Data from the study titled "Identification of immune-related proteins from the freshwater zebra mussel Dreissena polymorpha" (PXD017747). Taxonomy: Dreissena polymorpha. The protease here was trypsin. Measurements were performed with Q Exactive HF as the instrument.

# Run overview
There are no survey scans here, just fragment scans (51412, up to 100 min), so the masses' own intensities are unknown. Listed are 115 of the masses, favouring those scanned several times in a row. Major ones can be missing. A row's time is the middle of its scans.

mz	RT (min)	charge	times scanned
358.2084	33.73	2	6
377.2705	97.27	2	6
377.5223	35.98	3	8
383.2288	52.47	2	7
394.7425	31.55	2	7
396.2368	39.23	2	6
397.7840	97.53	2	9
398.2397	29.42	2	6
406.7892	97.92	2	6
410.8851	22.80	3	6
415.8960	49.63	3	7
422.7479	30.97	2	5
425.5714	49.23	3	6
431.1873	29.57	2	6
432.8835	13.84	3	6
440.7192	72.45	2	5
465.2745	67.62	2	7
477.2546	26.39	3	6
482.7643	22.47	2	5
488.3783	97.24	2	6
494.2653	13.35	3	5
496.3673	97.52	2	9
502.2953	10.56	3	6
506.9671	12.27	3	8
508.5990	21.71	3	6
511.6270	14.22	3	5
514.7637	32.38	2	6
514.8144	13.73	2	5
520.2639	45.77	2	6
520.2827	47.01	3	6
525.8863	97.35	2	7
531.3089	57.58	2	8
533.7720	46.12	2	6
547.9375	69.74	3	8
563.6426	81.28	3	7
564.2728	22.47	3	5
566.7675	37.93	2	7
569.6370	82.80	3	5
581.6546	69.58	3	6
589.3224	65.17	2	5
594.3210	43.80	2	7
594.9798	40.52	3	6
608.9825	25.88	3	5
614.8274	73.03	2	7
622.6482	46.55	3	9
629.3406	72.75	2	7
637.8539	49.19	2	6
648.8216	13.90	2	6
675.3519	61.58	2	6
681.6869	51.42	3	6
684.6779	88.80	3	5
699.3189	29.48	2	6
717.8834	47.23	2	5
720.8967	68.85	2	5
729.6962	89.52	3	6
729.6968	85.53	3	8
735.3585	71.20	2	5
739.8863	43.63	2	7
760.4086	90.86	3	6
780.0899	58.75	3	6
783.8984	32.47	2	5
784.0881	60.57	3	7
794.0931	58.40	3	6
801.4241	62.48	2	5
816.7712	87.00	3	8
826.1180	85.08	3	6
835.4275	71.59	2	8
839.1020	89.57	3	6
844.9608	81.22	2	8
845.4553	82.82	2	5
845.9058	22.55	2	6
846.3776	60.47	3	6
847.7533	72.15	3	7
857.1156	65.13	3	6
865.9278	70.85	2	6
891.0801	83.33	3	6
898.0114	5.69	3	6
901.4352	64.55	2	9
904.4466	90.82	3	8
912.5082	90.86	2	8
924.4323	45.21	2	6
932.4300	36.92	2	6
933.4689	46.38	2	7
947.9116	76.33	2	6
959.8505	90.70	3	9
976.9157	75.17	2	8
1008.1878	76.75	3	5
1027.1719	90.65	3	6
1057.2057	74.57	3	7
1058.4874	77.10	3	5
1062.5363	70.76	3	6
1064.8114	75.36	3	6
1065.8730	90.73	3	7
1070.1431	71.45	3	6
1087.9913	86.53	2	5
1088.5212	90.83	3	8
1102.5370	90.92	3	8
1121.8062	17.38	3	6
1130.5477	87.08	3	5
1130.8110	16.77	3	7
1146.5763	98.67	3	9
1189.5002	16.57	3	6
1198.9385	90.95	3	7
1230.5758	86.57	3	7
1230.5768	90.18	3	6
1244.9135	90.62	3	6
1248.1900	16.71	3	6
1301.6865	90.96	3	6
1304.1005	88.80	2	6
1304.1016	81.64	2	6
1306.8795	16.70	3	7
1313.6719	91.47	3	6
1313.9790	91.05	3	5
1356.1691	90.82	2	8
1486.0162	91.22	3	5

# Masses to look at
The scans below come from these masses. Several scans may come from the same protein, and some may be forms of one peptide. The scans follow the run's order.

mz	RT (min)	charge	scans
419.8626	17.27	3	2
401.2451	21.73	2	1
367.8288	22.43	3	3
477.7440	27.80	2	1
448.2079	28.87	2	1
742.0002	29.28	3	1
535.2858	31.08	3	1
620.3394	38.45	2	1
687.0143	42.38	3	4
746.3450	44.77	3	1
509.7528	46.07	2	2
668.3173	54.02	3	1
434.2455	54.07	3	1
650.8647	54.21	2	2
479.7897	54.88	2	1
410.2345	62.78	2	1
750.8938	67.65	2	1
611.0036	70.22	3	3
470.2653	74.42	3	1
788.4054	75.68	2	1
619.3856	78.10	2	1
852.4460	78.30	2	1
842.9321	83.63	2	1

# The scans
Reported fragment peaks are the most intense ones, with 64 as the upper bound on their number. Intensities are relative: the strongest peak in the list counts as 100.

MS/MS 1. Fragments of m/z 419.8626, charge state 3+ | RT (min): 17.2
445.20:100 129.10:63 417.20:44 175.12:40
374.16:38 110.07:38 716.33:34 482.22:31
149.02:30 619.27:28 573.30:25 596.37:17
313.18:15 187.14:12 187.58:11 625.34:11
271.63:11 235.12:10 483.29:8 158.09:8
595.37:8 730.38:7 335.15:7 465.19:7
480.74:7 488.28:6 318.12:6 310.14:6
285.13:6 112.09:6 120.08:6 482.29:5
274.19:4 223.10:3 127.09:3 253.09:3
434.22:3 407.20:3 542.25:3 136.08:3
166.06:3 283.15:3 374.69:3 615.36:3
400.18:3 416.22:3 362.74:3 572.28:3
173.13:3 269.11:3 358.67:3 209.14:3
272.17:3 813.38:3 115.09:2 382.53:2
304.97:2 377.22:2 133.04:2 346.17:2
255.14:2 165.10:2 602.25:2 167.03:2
Hits:
1) RGC(cam)APPHFC(cam)R, near certain
Protein: Small ribosomal subunit protein eS19 (DPMN_076934, A0A9D3YP01)
Peak annotations: 175.12 [y1+]; 335.15 [y2+]; 482.22 [y3+]; 619.27 [y4+]; 310.14 [y4++]; 716.33 [y5+]; 358.67 [y5++]; 813.38 [y6+]; 407.20 [y6++]; 374.16 [b3+]; 187.58 [b3++]; 445.20 [b4+]; 223.10 [b4++]; 542.25 [b5+]; 271.63 [b5++]; 158.09 [y1-NH3+]; 318.12 [y2-NH3+]; 465.19 [y3-NH3+]; 602.25 [y4-NH3+]; 346.17 [a3+]; 417.20 [a4+]; 235.12 [internal PH]; 285.13 [internal HF]; 110.07 [Imm-H]; 112.09 [Imm-R-NH3]; 120.08 [Imm-F]; 133.04 [Imm-C(cam)]

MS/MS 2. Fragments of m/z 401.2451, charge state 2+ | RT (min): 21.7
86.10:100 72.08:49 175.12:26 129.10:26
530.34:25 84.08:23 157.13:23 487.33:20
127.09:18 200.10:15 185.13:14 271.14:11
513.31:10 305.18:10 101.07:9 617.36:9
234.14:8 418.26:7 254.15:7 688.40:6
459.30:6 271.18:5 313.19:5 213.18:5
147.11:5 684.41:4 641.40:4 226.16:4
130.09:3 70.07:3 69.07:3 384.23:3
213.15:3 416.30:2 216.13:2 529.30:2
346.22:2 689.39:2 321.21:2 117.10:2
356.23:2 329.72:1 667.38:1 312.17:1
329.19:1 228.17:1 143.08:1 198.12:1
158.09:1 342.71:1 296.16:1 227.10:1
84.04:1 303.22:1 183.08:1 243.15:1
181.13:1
Hits:
1) IAAQIASK, near certain
Protein: Small ribosomal subunit protein eS19 (DPMN_076934, A0A9D3YP01)
Peak annotations: 147.11 [y1+]; 234.14 [y2+]; 305.18 [y3+]; 418.26 [y4+]; 617.36 [y6+]; 688.40 [y7+]; 185.13 [b2+]; 384.23 [b4+]; 129.10 [y1-H2O+]; 130.09 [y1-NH3+]; 216.13 [y2-H2O+]; 529.30 [y5-NH3+]; 157.13 [a2+]; 228.17 [a3+]; 356.23 [a4+]; 271.14 [internal AAQ]; 313.19 [internal AQI]; 84.04 [Imm-Q-NH3]; 84.08 [Imm-K-NH3]; 86.10 [Imm-L/I]; 101.07 [Imm-Q]

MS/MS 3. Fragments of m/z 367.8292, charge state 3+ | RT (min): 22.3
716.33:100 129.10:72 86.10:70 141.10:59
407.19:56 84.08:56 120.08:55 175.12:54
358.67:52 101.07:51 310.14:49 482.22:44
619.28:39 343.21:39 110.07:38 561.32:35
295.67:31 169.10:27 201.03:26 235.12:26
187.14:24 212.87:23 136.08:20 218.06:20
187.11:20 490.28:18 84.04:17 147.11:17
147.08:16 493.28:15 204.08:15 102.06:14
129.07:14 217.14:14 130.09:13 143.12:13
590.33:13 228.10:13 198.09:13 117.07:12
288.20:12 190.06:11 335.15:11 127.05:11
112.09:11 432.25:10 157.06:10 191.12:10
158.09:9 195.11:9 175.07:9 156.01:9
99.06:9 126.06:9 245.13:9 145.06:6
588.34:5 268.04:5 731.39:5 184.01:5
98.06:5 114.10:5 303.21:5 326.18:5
Compared with scan 1, this peptide measures about 156.10 Da lighter. Shared peaks include scan 1's y1+, y2+, y3+, y4+, y4++, y5+, y5++ and y6++. Shifted by that mass: scan 1's b3+ to 218.06 (b2+ here).
Hits:
1) GC(cam)APPHFC(cam)R, near certain
Protein: Small ribosomal subunit protein eS19 (DPMN_076934, A0A9D3YP01)
Peak annotations: 175.12 [y1+]; 335.15 [y2+]; 482.22 [y3+]; 619.28 [y4+]; 310.14 [y4++]; 716.33 [y5+]; 358.67 [y5++]; 407.19 [y6++]; 218.06 [b2+]; 158.09 [y1-NH3+]; 190.06 [a2+]; 110.07 [Imm-H]; 112.09 [Imm-R-NH3]; 120.08 [Imm-F]

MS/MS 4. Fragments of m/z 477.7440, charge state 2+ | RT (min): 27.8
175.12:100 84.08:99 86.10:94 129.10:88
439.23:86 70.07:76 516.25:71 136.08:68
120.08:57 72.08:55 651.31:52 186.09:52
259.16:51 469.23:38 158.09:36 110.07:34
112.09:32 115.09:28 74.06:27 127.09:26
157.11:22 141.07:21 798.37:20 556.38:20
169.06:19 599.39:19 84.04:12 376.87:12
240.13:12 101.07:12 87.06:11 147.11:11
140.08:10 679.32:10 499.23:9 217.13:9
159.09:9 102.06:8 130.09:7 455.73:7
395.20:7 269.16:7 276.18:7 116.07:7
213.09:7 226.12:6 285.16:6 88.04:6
Hits:
1) RFPDYTR, near certain
Protein: Uncharacterized protein (DPMN_063739, A0A9D4CB34)
Peak annotations: 175.12 [y1+]; 439.23 [y3+]; 651.31 [y5+]; 798.37 [y6+]; 516.25 [b4+]; 679.32 [b5+]; 157.11 [y1-H2O+]; 158.09 [y1-NH3+]; 499.23 [b4-NH3+]; 276.18 [a2+]; 469.23 [precursor-NH3++]; 213.09 [internal PD]; 70.07 [Imm-P]; 74.06 [Imm-T]; 88.04 [Imm-D]; 112.09 [Imm-R-NH3]; 120.08 [Imm-F]; 136.08 [Imm-Y]

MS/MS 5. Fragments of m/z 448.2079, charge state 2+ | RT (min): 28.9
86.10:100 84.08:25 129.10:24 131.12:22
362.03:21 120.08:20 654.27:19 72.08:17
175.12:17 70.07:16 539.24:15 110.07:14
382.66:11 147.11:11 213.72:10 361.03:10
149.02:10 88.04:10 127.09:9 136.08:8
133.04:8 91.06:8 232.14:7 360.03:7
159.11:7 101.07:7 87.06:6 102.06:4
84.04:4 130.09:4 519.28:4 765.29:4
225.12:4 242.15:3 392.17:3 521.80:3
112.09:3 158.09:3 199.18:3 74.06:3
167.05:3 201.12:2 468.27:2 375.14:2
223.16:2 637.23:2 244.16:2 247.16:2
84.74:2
Hits:
1) LQDFC(cam)GR, near certain
Protein: Dedicator of cytokinesis 1 (DPMN_068051, A0A9D3Z0D1)
Peak annotations: 175.12 [y1+]; 232.14 [y2+]; 392.17 [y3+]; 539.24 [y4+]; 654.27 [y5+]; 242.15 [b2+]; 158.09 [y1-NH3+]; 375.14 [y3-NH3+]; 765.29 [y6-NH3+]; 382.66 [y6-H2O++]; 225.12 [b2-NH3+]; 84.04 [Imm-Q-NH3]; 86.10 [Imm-L/I]; 88.04 [Imm-D]; 101.07 [Imm-Q]; 112.09 [Imm-R-NH3]; 120.08 [Imm-F]; 133.04 [Imm-C(cam)]

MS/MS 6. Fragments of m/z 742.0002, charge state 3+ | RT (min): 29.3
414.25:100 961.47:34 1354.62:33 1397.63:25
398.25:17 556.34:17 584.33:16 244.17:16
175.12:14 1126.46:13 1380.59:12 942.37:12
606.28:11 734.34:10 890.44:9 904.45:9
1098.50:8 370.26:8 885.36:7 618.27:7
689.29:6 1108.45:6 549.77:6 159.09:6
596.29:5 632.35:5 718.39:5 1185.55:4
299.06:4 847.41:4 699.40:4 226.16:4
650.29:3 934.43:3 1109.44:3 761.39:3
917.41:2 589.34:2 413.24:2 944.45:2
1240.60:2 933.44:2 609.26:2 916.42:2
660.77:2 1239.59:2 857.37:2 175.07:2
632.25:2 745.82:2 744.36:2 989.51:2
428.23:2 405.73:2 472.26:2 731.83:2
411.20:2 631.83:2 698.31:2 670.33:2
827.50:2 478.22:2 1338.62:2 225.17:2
Hits:
1) FRYEC(cam)EGPSHGGLQGASSER, near certain
Protein: RHD domain-containing protein (DPMN_026816, A0A9D4LVX5)
Peak annotations: 175.12 [y1+]; 478.22 [y4+]; 606.28 [y6+]; 734.34 [y7+]; 847.41 [y8+]; 904.45 [y9+]; 961.47 [y10+]; 549.77 [y11++]; 1185.55 [y12+]; 670.33 [y14++]; 596.29 [b4+]; 885.36 [b6+]; 942.37 [b7+]; 1126.46 [b9+]; 660.77 [b11++]; 689.29 [b12++]; 745.82 [b13++]; 917.41 [b17++]; 944.45 [y10-NH3+]; 1108.45 [b9-H2O+]; 1109.44 [b9-NH3+]; 857.37 [a6+]

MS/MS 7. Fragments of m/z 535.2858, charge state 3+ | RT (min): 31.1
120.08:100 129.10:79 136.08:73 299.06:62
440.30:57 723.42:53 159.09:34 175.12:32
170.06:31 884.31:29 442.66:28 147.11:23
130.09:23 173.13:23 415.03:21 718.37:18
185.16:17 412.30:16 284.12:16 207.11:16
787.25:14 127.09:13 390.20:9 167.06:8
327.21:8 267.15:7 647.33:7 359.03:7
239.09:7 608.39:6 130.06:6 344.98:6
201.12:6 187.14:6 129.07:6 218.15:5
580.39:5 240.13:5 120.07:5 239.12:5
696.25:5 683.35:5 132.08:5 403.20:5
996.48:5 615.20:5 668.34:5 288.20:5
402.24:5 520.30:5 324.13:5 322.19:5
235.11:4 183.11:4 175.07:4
Hits:
1) RGLLPADYAEKNEK, near certain
Protein: RHD domain-containing protein (DPMN_026816, A0A9D4LVX5)
Peak annotations: 147.11 [y1+]; 390.20 [y3+]; 647.33 [y5+]; 718.37 [y6+]; 996.48 [y8+]; 327.21 [b3+]; 440.30 [b4+]; 608.39 [b6+]; 723.42 [b7+]; 129.10 [y1-H2O+]; 130.09 [y1-NH3+]; 412.30 [a4+]; 580.39 [a6+]; 284.12 [internal PAD]; 136.08 [Imm-Y]

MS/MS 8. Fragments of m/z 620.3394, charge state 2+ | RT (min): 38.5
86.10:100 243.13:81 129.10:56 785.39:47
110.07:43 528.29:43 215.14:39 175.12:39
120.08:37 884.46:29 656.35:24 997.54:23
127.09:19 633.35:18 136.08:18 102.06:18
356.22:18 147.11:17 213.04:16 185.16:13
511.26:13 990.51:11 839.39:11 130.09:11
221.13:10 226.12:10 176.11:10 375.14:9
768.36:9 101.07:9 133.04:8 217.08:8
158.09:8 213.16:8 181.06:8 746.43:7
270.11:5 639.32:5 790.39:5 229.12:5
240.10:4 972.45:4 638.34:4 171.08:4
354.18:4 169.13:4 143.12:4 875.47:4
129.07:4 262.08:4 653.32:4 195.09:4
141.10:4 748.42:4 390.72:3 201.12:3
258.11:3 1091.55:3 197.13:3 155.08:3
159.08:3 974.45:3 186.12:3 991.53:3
Hits:
1) LEIVEQPQQR, near certain
Protein: RHD domain-containing protein (DPMN_026816, A0A9D4LVX5)
Peak annotations: 175.12 [y1+]; 528.29 [y4+]; 656.35 [y5+]; 785.39 [y6+]; 884.46 [y7+]; 997.54 [y8+]; 243.13 [b2+]; 356.22 [b3+]; 158.09 [y1-NH3+]; 511.26 [y4-NH3+]; 639.32 [y5-NH3+]; 768.36 [y6-NH3+]; 215.14 [a2+]; 185.16 [internal IV-CO]; 201.12 [internal VE-CO]; 213.16 [internal IV]; 226.12 [internal QP]; 229.12 [internal VE]; 240.10 [internal EQ-H2O]; 258.11 [internal EQ]; 354.18 [internal QPQ]; 86.10 [Imm-L/I]; 101.07 [Imm-Q]; 102.06 [Imm-E]
Looks chimeric with: FTDELGC(cam)IKR [z=2] - 633.35 [y5+]; 875.47 [y7+]; 990.51 [y8+]; 1091.55 [y9+]

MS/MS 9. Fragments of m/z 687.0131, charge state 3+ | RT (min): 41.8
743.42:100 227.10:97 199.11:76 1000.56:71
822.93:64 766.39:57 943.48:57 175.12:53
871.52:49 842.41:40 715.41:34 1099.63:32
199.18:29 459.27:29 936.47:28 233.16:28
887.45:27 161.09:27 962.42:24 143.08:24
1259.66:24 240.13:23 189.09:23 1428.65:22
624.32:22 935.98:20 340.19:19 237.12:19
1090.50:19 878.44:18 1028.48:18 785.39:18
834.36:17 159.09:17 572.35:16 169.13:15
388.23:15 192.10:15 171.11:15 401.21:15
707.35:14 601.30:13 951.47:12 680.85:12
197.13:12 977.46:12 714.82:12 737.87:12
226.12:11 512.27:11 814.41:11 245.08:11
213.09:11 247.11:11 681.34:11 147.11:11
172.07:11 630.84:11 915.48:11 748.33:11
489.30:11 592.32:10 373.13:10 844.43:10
Hits:
1) STPELGNTC(cam)VEKGNLANVR, near certain
Protein: Uncharacterized protein (DPMN_063739, A0A9D4CB34)
Peak annotations: 175.12 [y1+]; 388.23 [y3+]; 459.27 [y4+]; 572.35 [y5+]; 743.42 [y7+]; 871.52 [y8+]; 1000.56 [y9+]; 1099.63 [y10+]; 1259.66 [y11+]; 680.85 [y12++]; 737.87 [y13++]; 766.39 [y14++]; 822.93 [y15++]; 887.45 [y16++]; 935.98 [y17++]; 624.32 [y17+++]; 189.09 [b2+]; 814.41 [y15-NH3++]; 878.44 [y16-H2O++]; 161.09 [a2+]; 681.34 [precursor-NH3+++]; 171.11 [internal LG]; 172.07 [internal GN]; 199.11 [internal TP]; 227.10 [internal PE]; 340.19 [internal PEL]; 936.47 [y17++ isotope]

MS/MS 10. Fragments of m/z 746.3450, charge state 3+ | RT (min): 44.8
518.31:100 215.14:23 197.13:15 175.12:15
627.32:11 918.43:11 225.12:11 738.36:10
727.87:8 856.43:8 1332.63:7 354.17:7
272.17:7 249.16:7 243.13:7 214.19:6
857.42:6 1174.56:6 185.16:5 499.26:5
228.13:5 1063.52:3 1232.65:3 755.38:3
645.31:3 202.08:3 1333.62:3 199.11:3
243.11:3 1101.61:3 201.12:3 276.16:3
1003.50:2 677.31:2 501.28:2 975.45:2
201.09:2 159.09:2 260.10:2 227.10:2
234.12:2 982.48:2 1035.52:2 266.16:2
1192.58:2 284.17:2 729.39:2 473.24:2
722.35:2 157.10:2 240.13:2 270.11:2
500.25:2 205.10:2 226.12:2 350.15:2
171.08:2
Hits:
1) ELEASNNFGTGNFTQGAGGTHK, very likely
Protein: Dedicator of cytokinesis 1 (DPMN_068051, A0A9D3Z0D1)
Peak annotations: 284.17 [y2+]; 499.26 [y5+]; 627.32 [y7+]; 755.38 [y8+]; 856.43 [y9+]; 1003.50 [y10+]; 1174.56 [y12+]; 1332.63 [y14+]; 243.13 [b2+]; 266.16 [y2-H2O+]; 738.36 [y8-NH3+]; 225.12 [b2-H2O+]; 354.17 [b3-H2O+]; 215.14 [a2+]; 243.11 [internal GAGG]

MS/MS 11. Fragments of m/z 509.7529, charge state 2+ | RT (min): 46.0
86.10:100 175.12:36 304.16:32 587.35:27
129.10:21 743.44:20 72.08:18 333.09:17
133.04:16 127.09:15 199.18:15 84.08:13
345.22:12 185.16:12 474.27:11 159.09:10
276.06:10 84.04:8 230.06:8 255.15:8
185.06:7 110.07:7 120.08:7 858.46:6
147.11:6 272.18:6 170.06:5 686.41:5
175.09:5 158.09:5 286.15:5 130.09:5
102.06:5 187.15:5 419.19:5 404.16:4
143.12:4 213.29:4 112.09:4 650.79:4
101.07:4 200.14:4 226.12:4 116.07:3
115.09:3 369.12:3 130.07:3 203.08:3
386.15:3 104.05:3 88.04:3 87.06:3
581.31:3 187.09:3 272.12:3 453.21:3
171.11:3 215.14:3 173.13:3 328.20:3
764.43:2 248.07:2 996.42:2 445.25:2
Hits: unknown

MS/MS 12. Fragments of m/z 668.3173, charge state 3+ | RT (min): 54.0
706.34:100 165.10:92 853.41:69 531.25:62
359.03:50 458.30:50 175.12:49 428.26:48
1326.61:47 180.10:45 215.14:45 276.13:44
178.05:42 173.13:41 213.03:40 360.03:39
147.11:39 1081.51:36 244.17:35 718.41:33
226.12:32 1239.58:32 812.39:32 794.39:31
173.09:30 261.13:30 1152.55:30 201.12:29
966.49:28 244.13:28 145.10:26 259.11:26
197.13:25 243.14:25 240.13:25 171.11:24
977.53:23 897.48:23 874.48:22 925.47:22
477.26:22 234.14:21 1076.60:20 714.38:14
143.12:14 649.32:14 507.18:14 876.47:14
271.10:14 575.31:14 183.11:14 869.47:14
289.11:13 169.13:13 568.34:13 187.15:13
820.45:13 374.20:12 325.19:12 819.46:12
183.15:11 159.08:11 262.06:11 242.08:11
Hits:
1) FQGSSGISSADLFGGDDKSK, near certain
Protein: Arf-GAP domain-containing protein (DPMN_051892, A0A9D4CK80)
Peak annotations: 147.11 [y1+]; 234.14 [y2+]; 477.26 [y4+]; 649.32 [y6+]; 706.34 [y7+]; 853.41 [y8+]; 966.49 [y9+]; 1081.51 [y10+]; 1152.55 [y11+]; 1239.58 [y12+]; 1326.61 [y13+]; 276.13 [b2+]; 259.11 [b2-NH3+]; 289.11 [internal GSSG]

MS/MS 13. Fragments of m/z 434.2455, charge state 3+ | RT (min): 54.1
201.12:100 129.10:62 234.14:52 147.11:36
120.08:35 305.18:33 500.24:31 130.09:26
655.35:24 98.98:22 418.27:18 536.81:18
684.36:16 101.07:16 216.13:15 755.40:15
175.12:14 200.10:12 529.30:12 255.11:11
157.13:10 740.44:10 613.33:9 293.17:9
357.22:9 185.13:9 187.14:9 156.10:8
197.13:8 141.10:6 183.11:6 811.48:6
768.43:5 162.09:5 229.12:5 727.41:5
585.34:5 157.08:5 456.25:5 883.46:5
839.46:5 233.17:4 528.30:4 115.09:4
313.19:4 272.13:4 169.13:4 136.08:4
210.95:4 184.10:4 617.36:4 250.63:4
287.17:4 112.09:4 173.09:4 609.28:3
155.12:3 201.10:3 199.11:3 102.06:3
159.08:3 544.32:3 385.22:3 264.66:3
Compared with scan 2, this peptide measures about 499.24 Da heavier. The peaks in common include that scan's y1+, y2+, y3+, y4+ and y6+. Shifted by that mass: that scan's b2+ to 684.36 (b6+ here), b4+ to 883.46 (b8+ here).
Hits:
1) DLDRIAAQIASK, near certain
Protein: Small ribosomal subunit protein eS19 (DPMN_076934, A0A9D3YP01)
Peak annotations: 147.11 [y1+]; 234.14 [y2+]; 305.18 [y3+]; 418.27 [y4+]; 617.36 [y6+]; 536.81 [y10++]; 229.12 [b2+]; 500.24 [b4+]; 250.63 [b4++]; 613.33 [b5+]; 684.36 [b6+]; 755.40 [b7+]; 883.46 [b8+]; 129.10 [y1-H2O+]; 130.09 [y1-NH3+]; 216.13 [y2-H2O+]; 287.17 [y3-H2O+]; 529.30 [y5-NH3+]; 264.66 [y5-H2O++]; 201.12 [a2+]; 585.34 [a5+]; 727.41 [a7+]; 157.13 [internal IA-CO]; 159.08 [internal AS]; 185.13 [internal IA]; 200.10 [internal AQ]; 272.13 [internal DR]; 313.19 [internal AQI]; 385.22 [internal LDR]; 456.25 [internal DRIA]; 101.07 [Imm-Q]; 112.09 [Imm-R-NH3]

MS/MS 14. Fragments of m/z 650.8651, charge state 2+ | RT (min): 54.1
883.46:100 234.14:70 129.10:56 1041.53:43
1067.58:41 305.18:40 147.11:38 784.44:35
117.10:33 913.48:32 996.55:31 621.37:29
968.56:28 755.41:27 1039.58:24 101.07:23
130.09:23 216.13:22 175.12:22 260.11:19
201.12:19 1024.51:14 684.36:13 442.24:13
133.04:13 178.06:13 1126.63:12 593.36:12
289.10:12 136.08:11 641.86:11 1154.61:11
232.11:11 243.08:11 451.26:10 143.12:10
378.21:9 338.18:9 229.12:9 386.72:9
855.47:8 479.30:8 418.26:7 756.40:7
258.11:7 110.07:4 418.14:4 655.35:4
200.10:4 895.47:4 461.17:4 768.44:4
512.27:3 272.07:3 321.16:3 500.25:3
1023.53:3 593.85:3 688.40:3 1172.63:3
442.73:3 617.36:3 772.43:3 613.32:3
The same neutral mass as scan 13, in a different charge state and at about the same time. The peaks in common include that scan's b6+, b7+, b8+, y1+, y2+, y3+, y4+ and y6+.
Hits:
1) DLDRIAAQIASK, near certain
Protein: Small ribosomal subunit protein eS19 (DPMN_076934, A0A9D3YP01)
Peak annotations: 147.11 [y1+]; 234.14 [y2+]; 305.18 [y3+]; 418.26 [y4+]; 617.36 [y6+]; 688.40 [y7+]; 479.30 [y9++]; 593.36 [y11++]; 229.12 [b2+]; 500.25 [b4+]; 684.36 [b6+]; 755.41 [b7+]; 378.21 [b7++]; 883.46 [b8+]; 442.24 [b8++]; 996.55 [b9+]; 1067.58 [b10+]; 1154.61 [b11+]; 129.10 [y1-H2O+]; 130.09 [y1-NH3+]; 216.13 [y2-H2O+]; 201.12 [a2+]; 855.47 [a8+]; 968.56 [a9+]; 641.86 [precursor-H2O++]; 200.10 [internal AQ]; 101.07 [Imm-Q]
Looks chimeric with: VC(cam)QEYGLLYR [z=2] - 175.12 [y1+]; 260.11 [b2+]; 338.18 [y2+]; 451.26 [y3+]; 621.37 [y5+]; 784.44 [y6+]; 913.48 [y7+]; 1041.53 [y8+]

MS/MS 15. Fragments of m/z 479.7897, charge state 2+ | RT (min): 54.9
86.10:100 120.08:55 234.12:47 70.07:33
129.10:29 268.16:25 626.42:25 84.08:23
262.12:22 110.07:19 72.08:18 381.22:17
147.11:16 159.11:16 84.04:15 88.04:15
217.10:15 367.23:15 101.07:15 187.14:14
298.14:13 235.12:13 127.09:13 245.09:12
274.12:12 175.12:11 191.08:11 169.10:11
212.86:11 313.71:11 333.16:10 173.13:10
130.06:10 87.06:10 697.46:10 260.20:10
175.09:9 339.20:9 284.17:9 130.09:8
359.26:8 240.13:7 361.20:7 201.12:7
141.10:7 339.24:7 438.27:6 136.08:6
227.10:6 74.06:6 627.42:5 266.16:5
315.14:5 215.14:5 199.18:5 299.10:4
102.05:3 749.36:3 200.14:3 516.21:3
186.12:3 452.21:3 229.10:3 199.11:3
Hits:
1) NFAPAVVLK, near certain
Protein: Uncharacterized protein (DPMN_188583, A0A9D4DSP6)
Peak annotations: 147.11 [y1+]; 260.20 [y2+]; 359.26 [y3+]; 626.42 [y6+]; 313.71 [y6++]; 697.46 [y7+]; 262.12 [b2+]; 333.16 [b3+]; 129.10 [y1-H2O+]; 130.09 [y1-NH3+]; 245.09 [b2-NH3+]; 315.14 [b3-H2O+]; 87.06 [a1+]; 234.12 [a2+]; 141.10 [internal AP-CO]; 169.10 [internal AP]; 240.13 [internal APA]; 268.16 [internal PAV]; 339.20 [internal APAV]; 367.23 [internal PAVV]; 70.07 [Imm-P]; 72.08 [Imm-V]; 84.08 [Imm-K-NH3]; 86.10 [Imm-L/I]; 120.08 [Imm-F]

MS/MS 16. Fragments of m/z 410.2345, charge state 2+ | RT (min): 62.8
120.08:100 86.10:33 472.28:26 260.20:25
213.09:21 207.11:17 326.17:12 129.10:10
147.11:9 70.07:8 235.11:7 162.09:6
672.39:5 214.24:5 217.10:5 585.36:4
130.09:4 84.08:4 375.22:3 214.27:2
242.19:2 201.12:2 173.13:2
Hits:
1) FSLPDLK, near certain
Protein: V-type proton ATPase subunit C (DPMN_015319, A0A9D4S624)
Peak annotations: 147.11 [y1+]; 260.20 [y2+]; 375.22 [y3+]; 472.28 [y4+]; 585.36 [y5+]; 672.39 [y6+]; 235.11 [b2+]; 129.10 [y1-H2O+]; 130.09 [y1-NH3+]; 242.19 [y2-H2O+]; 217.10 [b2-H2O+]; 207.11 [a2+]; 173.13 [internal SL-CO]; 201.12 [internal SL]; 213.09 [internal PD]; 326.17 [internal LPD]; 70.07 [Imm-P]; 84.08 [Imm-K-NH3]; 86.10 [Imm-L/I]; 120.08 [Imm-F]

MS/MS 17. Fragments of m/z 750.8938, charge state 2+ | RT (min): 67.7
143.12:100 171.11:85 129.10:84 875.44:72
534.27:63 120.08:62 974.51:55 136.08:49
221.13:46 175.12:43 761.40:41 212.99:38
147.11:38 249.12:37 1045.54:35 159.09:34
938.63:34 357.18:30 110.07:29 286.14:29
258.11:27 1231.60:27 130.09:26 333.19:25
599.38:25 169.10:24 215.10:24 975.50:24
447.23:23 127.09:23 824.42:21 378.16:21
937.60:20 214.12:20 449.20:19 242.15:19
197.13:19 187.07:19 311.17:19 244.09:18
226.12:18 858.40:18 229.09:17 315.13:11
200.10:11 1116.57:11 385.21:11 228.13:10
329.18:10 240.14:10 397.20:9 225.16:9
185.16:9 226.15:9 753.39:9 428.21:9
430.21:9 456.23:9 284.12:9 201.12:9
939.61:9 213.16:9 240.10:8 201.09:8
Hits:
1) GIVDAAVNGGISNWK, near certain
Protein: Dedicator of cytokinesis 1 (DPMN_068051, A0A9D3Z0D1)
Peak annotations: 147.11 [y1+]; 333.19 [y2+]; 447.23 [y3+]; 534.27 [y4+]; 761.40 [y7+]; 875.44 [y8+]; 974.51 [y9+]; 1045.54 [y10+]; 1116.57 [y11+]; 1231.60 [y12+]; 171.11 [b2+]; 385.21 [b4+]; 129.10 [y1-H2O+]; 130.09 [y1-NH3+]; 430.21 [y3-NH3+]; 858.40 [y8-NH3+]; 143.12 [a2+]; 228.13 [internal GGI]; 229.09 [internal NGG]; 242.15 [internal AAV]; 258.11 [internal DAA]; 286.14 [internal VDA]; 357.18 [internal VDAA]; 159.09 [Imm-W]

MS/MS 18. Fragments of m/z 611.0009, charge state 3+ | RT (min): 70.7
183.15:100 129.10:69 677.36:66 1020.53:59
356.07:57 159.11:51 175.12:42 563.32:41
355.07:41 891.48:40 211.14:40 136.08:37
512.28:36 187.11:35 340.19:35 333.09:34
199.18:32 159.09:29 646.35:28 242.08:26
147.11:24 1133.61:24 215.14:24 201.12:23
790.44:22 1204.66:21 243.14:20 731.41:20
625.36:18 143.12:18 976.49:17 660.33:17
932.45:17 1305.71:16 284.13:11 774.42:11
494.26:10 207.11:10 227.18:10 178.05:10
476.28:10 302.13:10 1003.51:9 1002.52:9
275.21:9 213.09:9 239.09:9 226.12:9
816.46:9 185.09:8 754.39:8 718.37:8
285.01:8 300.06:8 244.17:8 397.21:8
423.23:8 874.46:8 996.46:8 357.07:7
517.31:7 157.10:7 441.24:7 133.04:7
Hits:
1) VSPIETAIETLNSSNKK, near certain
Protein: Dedicator of cytokinesis 1 (DPMN_068051, A0A9D3Z0D1)
Peak annotations: 147.11 [y1+]; 275.21 [y2+]; 476.28 [y4+]; 563.32 [y5+]; 677.36 [y6+]; 790.44 [y7+]; 891.48 [y8+]; 1020.53 [y9+]; 1133.61 [y10+]; 1204.66 [y11+]; 1305.71 [y12+]; 774.42 [y14++]; 187.11 [b2+]; 129.10 [y1-H2O+]; 660.33 [y6-NH3+]; 874.46 [y8-NH3+]; 1002.52 [y9-H2O+]; 1003.51 [y9-NH3+]; 159.11 [a2+]; 284.13 [internal ETA-H2O]; 302.13 [internal ETA]; 340.19 [internal PIE]; 441.24 [internal PIET]; 512.28 [internal PIETA]; 625.36 [internal PIETAI]

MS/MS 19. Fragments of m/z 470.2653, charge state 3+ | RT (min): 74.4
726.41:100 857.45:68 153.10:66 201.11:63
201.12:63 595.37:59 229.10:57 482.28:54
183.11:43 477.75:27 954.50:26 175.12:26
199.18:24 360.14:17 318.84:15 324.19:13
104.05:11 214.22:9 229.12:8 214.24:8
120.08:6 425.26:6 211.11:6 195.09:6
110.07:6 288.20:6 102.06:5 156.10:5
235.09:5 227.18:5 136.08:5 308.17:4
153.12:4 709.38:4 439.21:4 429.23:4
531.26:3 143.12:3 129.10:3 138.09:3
Hits:
1) EVLLPMMLGHIR, near certain
Protein: Dedicator of cytokinesis 1 (DPMN_068051, A0A9D3Z0D1)
Peak annotations: 175.12 [y1+]; 288.20 [y2+]; 425.26 [y3+]; 482.28 [y4+]; 595.37 [y5+]; 726.41 [y6+]; 857.45 [y7+]; 429.23 [y7++]; 954.50 [y8+]; 477.75 [y8++]; 709.38 [y6-NH3+]; 211.11 [b2-H2O+]; 324.19 [b3-H2O+]; 102.06 [a1+]; 201.12 [a2+]; 195.09 [internal GH]; 199.18 [internal LL-CO]; 201.11 [internal PM-CO]; 227.18 [internal LL]; 229.10 [internal PM]; 308.17 [internal LGH]; 360.14 [internal PMM]; 439.21 [internal MLGH]; 104.05 [Imm-M]; 110.07 [Imm-H]

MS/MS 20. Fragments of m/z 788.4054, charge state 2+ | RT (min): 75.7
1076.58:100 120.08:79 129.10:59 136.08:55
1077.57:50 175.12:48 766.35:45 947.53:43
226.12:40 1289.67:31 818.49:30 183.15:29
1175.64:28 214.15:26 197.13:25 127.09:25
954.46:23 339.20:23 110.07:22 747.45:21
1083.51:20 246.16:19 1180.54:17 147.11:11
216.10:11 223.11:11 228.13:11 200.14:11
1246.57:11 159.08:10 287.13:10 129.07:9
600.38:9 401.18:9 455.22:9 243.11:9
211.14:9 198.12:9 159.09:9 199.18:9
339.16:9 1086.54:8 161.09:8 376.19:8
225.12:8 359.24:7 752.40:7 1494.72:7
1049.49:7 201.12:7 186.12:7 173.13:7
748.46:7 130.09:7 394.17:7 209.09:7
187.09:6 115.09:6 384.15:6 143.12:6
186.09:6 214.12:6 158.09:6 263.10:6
Hits:
1) TGQNVEEAFQLLAR, very likely
Protein: Ras-related protein Rab-39B (DPMN_052612, A0A9D4CLT7)
Peak annotations: 175.12 [y1+]; 246.16 [y2+]; 359.24 [y3+]; 600.38 [y5+]; 747.45 [y6+]; 818.49 [y7+]; 947.53 [y8+]; 1076.58 [y9+]; 1175.64 [y10+]; 1289.67 [y11+]; 159.08 [b2+]; 287.13 [b3+]; 401.18 [b4+]; 158.09 [y1-NH3+]; 384.15 [b4-NH3+]; 120.08 [Imm-F]

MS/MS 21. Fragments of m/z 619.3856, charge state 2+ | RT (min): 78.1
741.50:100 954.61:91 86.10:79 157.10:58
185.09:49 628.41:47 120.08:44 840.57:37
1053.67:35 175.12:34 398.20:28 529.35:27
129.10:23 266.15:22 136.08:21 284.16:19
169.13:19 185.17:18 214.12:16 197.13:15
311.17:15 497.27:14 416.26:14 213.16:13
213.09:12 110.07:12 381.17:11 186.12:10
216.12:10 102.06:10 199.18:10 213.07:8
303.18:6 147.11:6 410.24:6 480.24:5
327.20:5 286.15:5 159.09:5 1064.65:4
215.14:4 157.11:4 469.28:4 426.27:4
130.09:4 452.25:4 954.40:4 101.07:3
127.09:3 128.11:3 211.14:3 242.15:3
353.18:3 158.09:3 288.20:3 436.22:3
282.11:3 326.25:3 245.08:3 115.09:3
Hits:
1) SPVNVLVLLQR, near certain
Protein: RHD domain-containing protein (DPMN_026816, A0A9D4LVX5)
Peak annotations: 175.12 [y1+]; 303.18 [y2+]; 416.26 [y3+]; 529.35 [y4+]; 628.41 [y5+]; 741.50 [y6+]; 840.57 [y7+]; 954.61 [y8+]; 1053.67 [y9+]; 185.09 [b2+]; 284.16 [b3+]; 398.20 [b4+]; 497.27 [b5+]; 157.11 [y1-H2O+]; 158.09 [y1-NH3+]; 286.15 [y2-NH3+]; 266.15 [b3-H2O+]; 381.17 [b4-NH3+]; 480.24 [b5-NH3+]; 157.10 [a2+]; 469.28 [a5+]; 169.13 [internal PV-CO]; 185.17 [internal VL-CO]; 186.12 [internal VN-CO]; 197.13 [internal PV]; 213.16 [internal VL]; 214.12 [internal VN]; 242.15 [internal LQ]; 311.17 [internal PVN]; 326.25 [internal LVL]; 327.20 [internal NVL]; 410.24 [internal PVNV]; 426.27 [internal VNVL]; 86.10 [Imm-L/I]; 101.07 [Imm-Q]

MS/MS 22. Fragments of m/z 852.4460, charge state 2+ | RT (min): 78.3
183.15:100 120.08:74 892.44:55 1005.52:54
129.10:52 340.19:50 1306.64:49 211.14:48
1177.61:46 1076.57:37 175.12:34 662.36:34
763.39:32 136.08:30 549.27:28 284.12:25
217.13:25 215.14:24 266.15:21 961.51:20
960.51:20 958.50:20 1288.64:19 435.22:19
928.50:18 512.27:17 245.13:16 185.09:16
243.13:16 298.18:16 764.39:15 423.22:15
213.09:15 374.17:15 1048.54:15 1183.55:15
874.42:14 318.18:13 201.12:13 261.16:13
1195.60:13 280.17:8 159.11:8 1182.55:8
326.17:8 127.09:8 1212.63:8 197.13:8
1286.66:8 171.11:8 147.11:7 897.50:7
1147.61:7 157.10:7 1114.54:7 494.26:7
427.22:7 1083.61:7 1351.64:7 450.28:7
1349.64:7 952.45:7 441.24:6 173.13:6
Hits:
1) VSPIETAIETLNSSNK picked at isotope +1, near certain
Protein: Dedicator of cytokinesis 1 (DPMN_068051, A0A9D3Z0D1)
Peak annotations: 147.11 [y1+]; 261.16 [y2+]; 435.22 [y4+]; 549.27 [y5+]; 662.36 [y6+]; 763.39 [y7+]; 892.44 [y8+]; 1005.52 [y9+]; 1076.57 [y10+]; 1177.61 [y11+]; 1306.64 [y12+]; 129.10 [y1-H2O+]; 874.42 [y8-H2O+]; 494.26 [y9-H2O++]; 1288.64 [y12-H2O+]; 266.15 [b3-H2O+]; 159.11 [a2+]; 280.17 [internal SPI-H2O]; 298.18 [internal SPI]; 340.19 [internal PIE]; 427.22 [internal SPIE]; 441.24 [internal PIET]; 512.27 [internal PIETA]

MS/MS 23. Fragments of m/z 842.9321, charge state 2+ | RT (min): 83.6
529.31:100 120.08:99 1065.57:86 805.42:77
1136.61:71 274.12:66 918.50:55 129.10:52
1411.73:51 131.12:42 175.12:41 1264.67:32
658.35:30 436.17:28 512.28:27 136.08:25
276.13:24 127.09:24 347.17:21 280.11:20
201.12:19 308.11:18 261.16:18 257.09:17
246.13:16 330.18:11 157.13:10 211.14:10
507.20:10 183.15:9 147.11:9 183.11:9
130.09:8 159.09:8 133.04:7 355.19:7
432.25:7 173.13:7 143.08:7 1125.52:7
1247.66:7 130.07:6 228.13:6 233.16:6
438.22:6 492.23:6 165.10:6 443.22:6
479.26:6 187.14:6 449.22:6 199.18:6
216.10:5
Hits:
1) LC(cam)FQAFLFEPSGLR, near certain
Protein: RHD domain-containing protein (DPMN_026816, A0A9D4LVX5)
Peak annotations: 175.12 [y1+]; 432.25 [y4+]; 529.31 [y5+]; 658.35 [y6+]; 805.42 [y7+]; 918.50 [y8+]; 1065.57 [y9+]; 1136.61 [y10+]; 1264.67 [y11+]; 1411.73 [y12+]; 274.12 [b2+]; 512.28 [y5-NH3+]; 246.13 [a2+]; 233.16 [internal FL-CO]; 261.16 [internal FL]; 276.13 [internal FQ]; 280.11 [internal C(cam)F-CO]; 308.11 [internal C(cam)F]; 347.17 [internal FQA]; 355.19 [internal PSGL]; 436.17 [internal C(cam)FQ]; 507.20 [internal C(cam)FQA]; 120.08 [Imm-F]; 133.04 [Imm-C(cam)]

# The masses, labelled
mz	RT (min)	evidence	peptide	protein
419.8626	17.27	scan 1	RGC(cam)APPHFC(cam)R	Small ribosomal subunit protein eS19 (A0A9D3YP01)
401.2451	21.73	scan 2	IAAQIASK	Small ribosomal subunit protein eS19 (A0A9D3YP01)
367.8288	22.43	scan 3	GC(cam)APPHFC(cam)R	Small ribosomal subunit protein eS19 (A0A9D3YP01)
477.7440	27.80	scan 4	RFPDYTR	Uncharacterized protein (A0A9D4CB34)
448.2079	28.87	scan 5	LQDFC(cam)GR	Dedicator of cytokinesis 1 (A0A9D3Z0D1)
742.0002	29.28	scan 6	FRYEC(cam)EGPSHGGLQGASSER	RHD domain-containing protein (A0A9D4LVX5)
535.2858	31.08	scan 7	RGLLPADYAEKNEK	RHD domain-containing protein (A0A9D4LVX5)
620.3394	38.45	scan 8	LEIVEQPQQR	RHD domain-containing protein (A0A9D4LVX5)
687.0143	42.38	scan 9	STPELGNTC(cam)VEKGNLANVR	Uncharacterized protein (A0A9D4CB34)
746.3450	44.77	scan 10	ELEASNNFGTGNFTQGAGGTHK	Dedicator of cytokinesis 1 (A0A9D3Z0D1)
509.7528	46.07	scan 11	unknown	-
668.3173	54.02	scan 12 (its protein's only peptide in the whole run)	FQGSSGISSADLFGGDDKSK	Arf-GAP domain-containing protein (A0A9D4CK80) (rests on one peptide)
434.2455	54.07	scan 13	DLDRIAAQIASK	Small ribosomal subunit protein eS19 (A0A9D3YP01)
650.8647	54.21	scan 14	DLDRIAAQIASK	Small ribosomal subunit protein eS19 (A0A9D3YP01)
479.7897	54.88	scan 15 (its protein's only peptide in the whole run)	NFAPAVVLK	Uncharacterized protein (A0A9D4DSP6) (rests on one peptide)
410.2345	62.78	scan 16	FSLPDLK	V-type proton ATPase subunit C (A0A9D4S624)
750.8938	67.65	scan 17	GIVDAAVNGGISNWK	Dedicator of cytokinesis 1 (A0A9D3Z0D1)
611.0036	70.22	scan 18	VSPIETAIETLNSSNKK	Dedicator of cytokinesis 1 (A0A9D3Z0D1)
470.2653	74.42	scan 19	EVLLPMMLGHIR	Dedicator of cytokinesis 1 (A0A9D3Z0D1)
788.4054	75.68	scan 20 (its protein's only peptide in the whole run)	TGQNVEEAFQLLAR	Ras-related protein Rab-39B (A0A9D4CLT7) (rests on one peptide)
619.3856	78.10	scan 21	SPVNVLVLLQR	RHD domain-containing protein (A0A9D4LVX5)
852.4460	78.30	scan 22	VSPIETAIETLNSSNK picked at isotope +1	Dedicator of cytokinesis 1 (A0A9D3Z0D1)
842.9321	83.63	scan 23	LC(cam)FQAFLFEPSGLR	RHD domain-containing protein (A0A9D4LVX5)

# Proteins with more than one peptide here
- Scans 1, 2, 3, 13 and 14: 4 peptides of Small ribosomal subunit protein eS19 (DPMN_076934, A0A9D3YP01). These scans cover residues 266-275 and 311-322 of its 330 residues.
- Scans 4 and 9: 2 peptides of Uncharacterized protein (DPMN_063739, A0A9D4CB34). These scans cover residues 59-65 and 265-283 of its 360 residues.
- Scans 5, 10, 17, 18, 19 and 22: 6 peptides of Dedicator of cytokinesis 1 (DPMN_068051, A0A9D3Z0D1). These scans cover residues 277-298, 573-584, 1103-1109, 1220-1236 and 1261-1275 of its 1381 residues.
- Scans 6, 7, 8, 21 and 23: 5 peptides of RHD domain-containing protein (DPMN_026816, A0A9D4LVX5). These scans cover residues 46-55, 59-78, 205-218, 315-325 and 1161-1174 of its 1347 residues.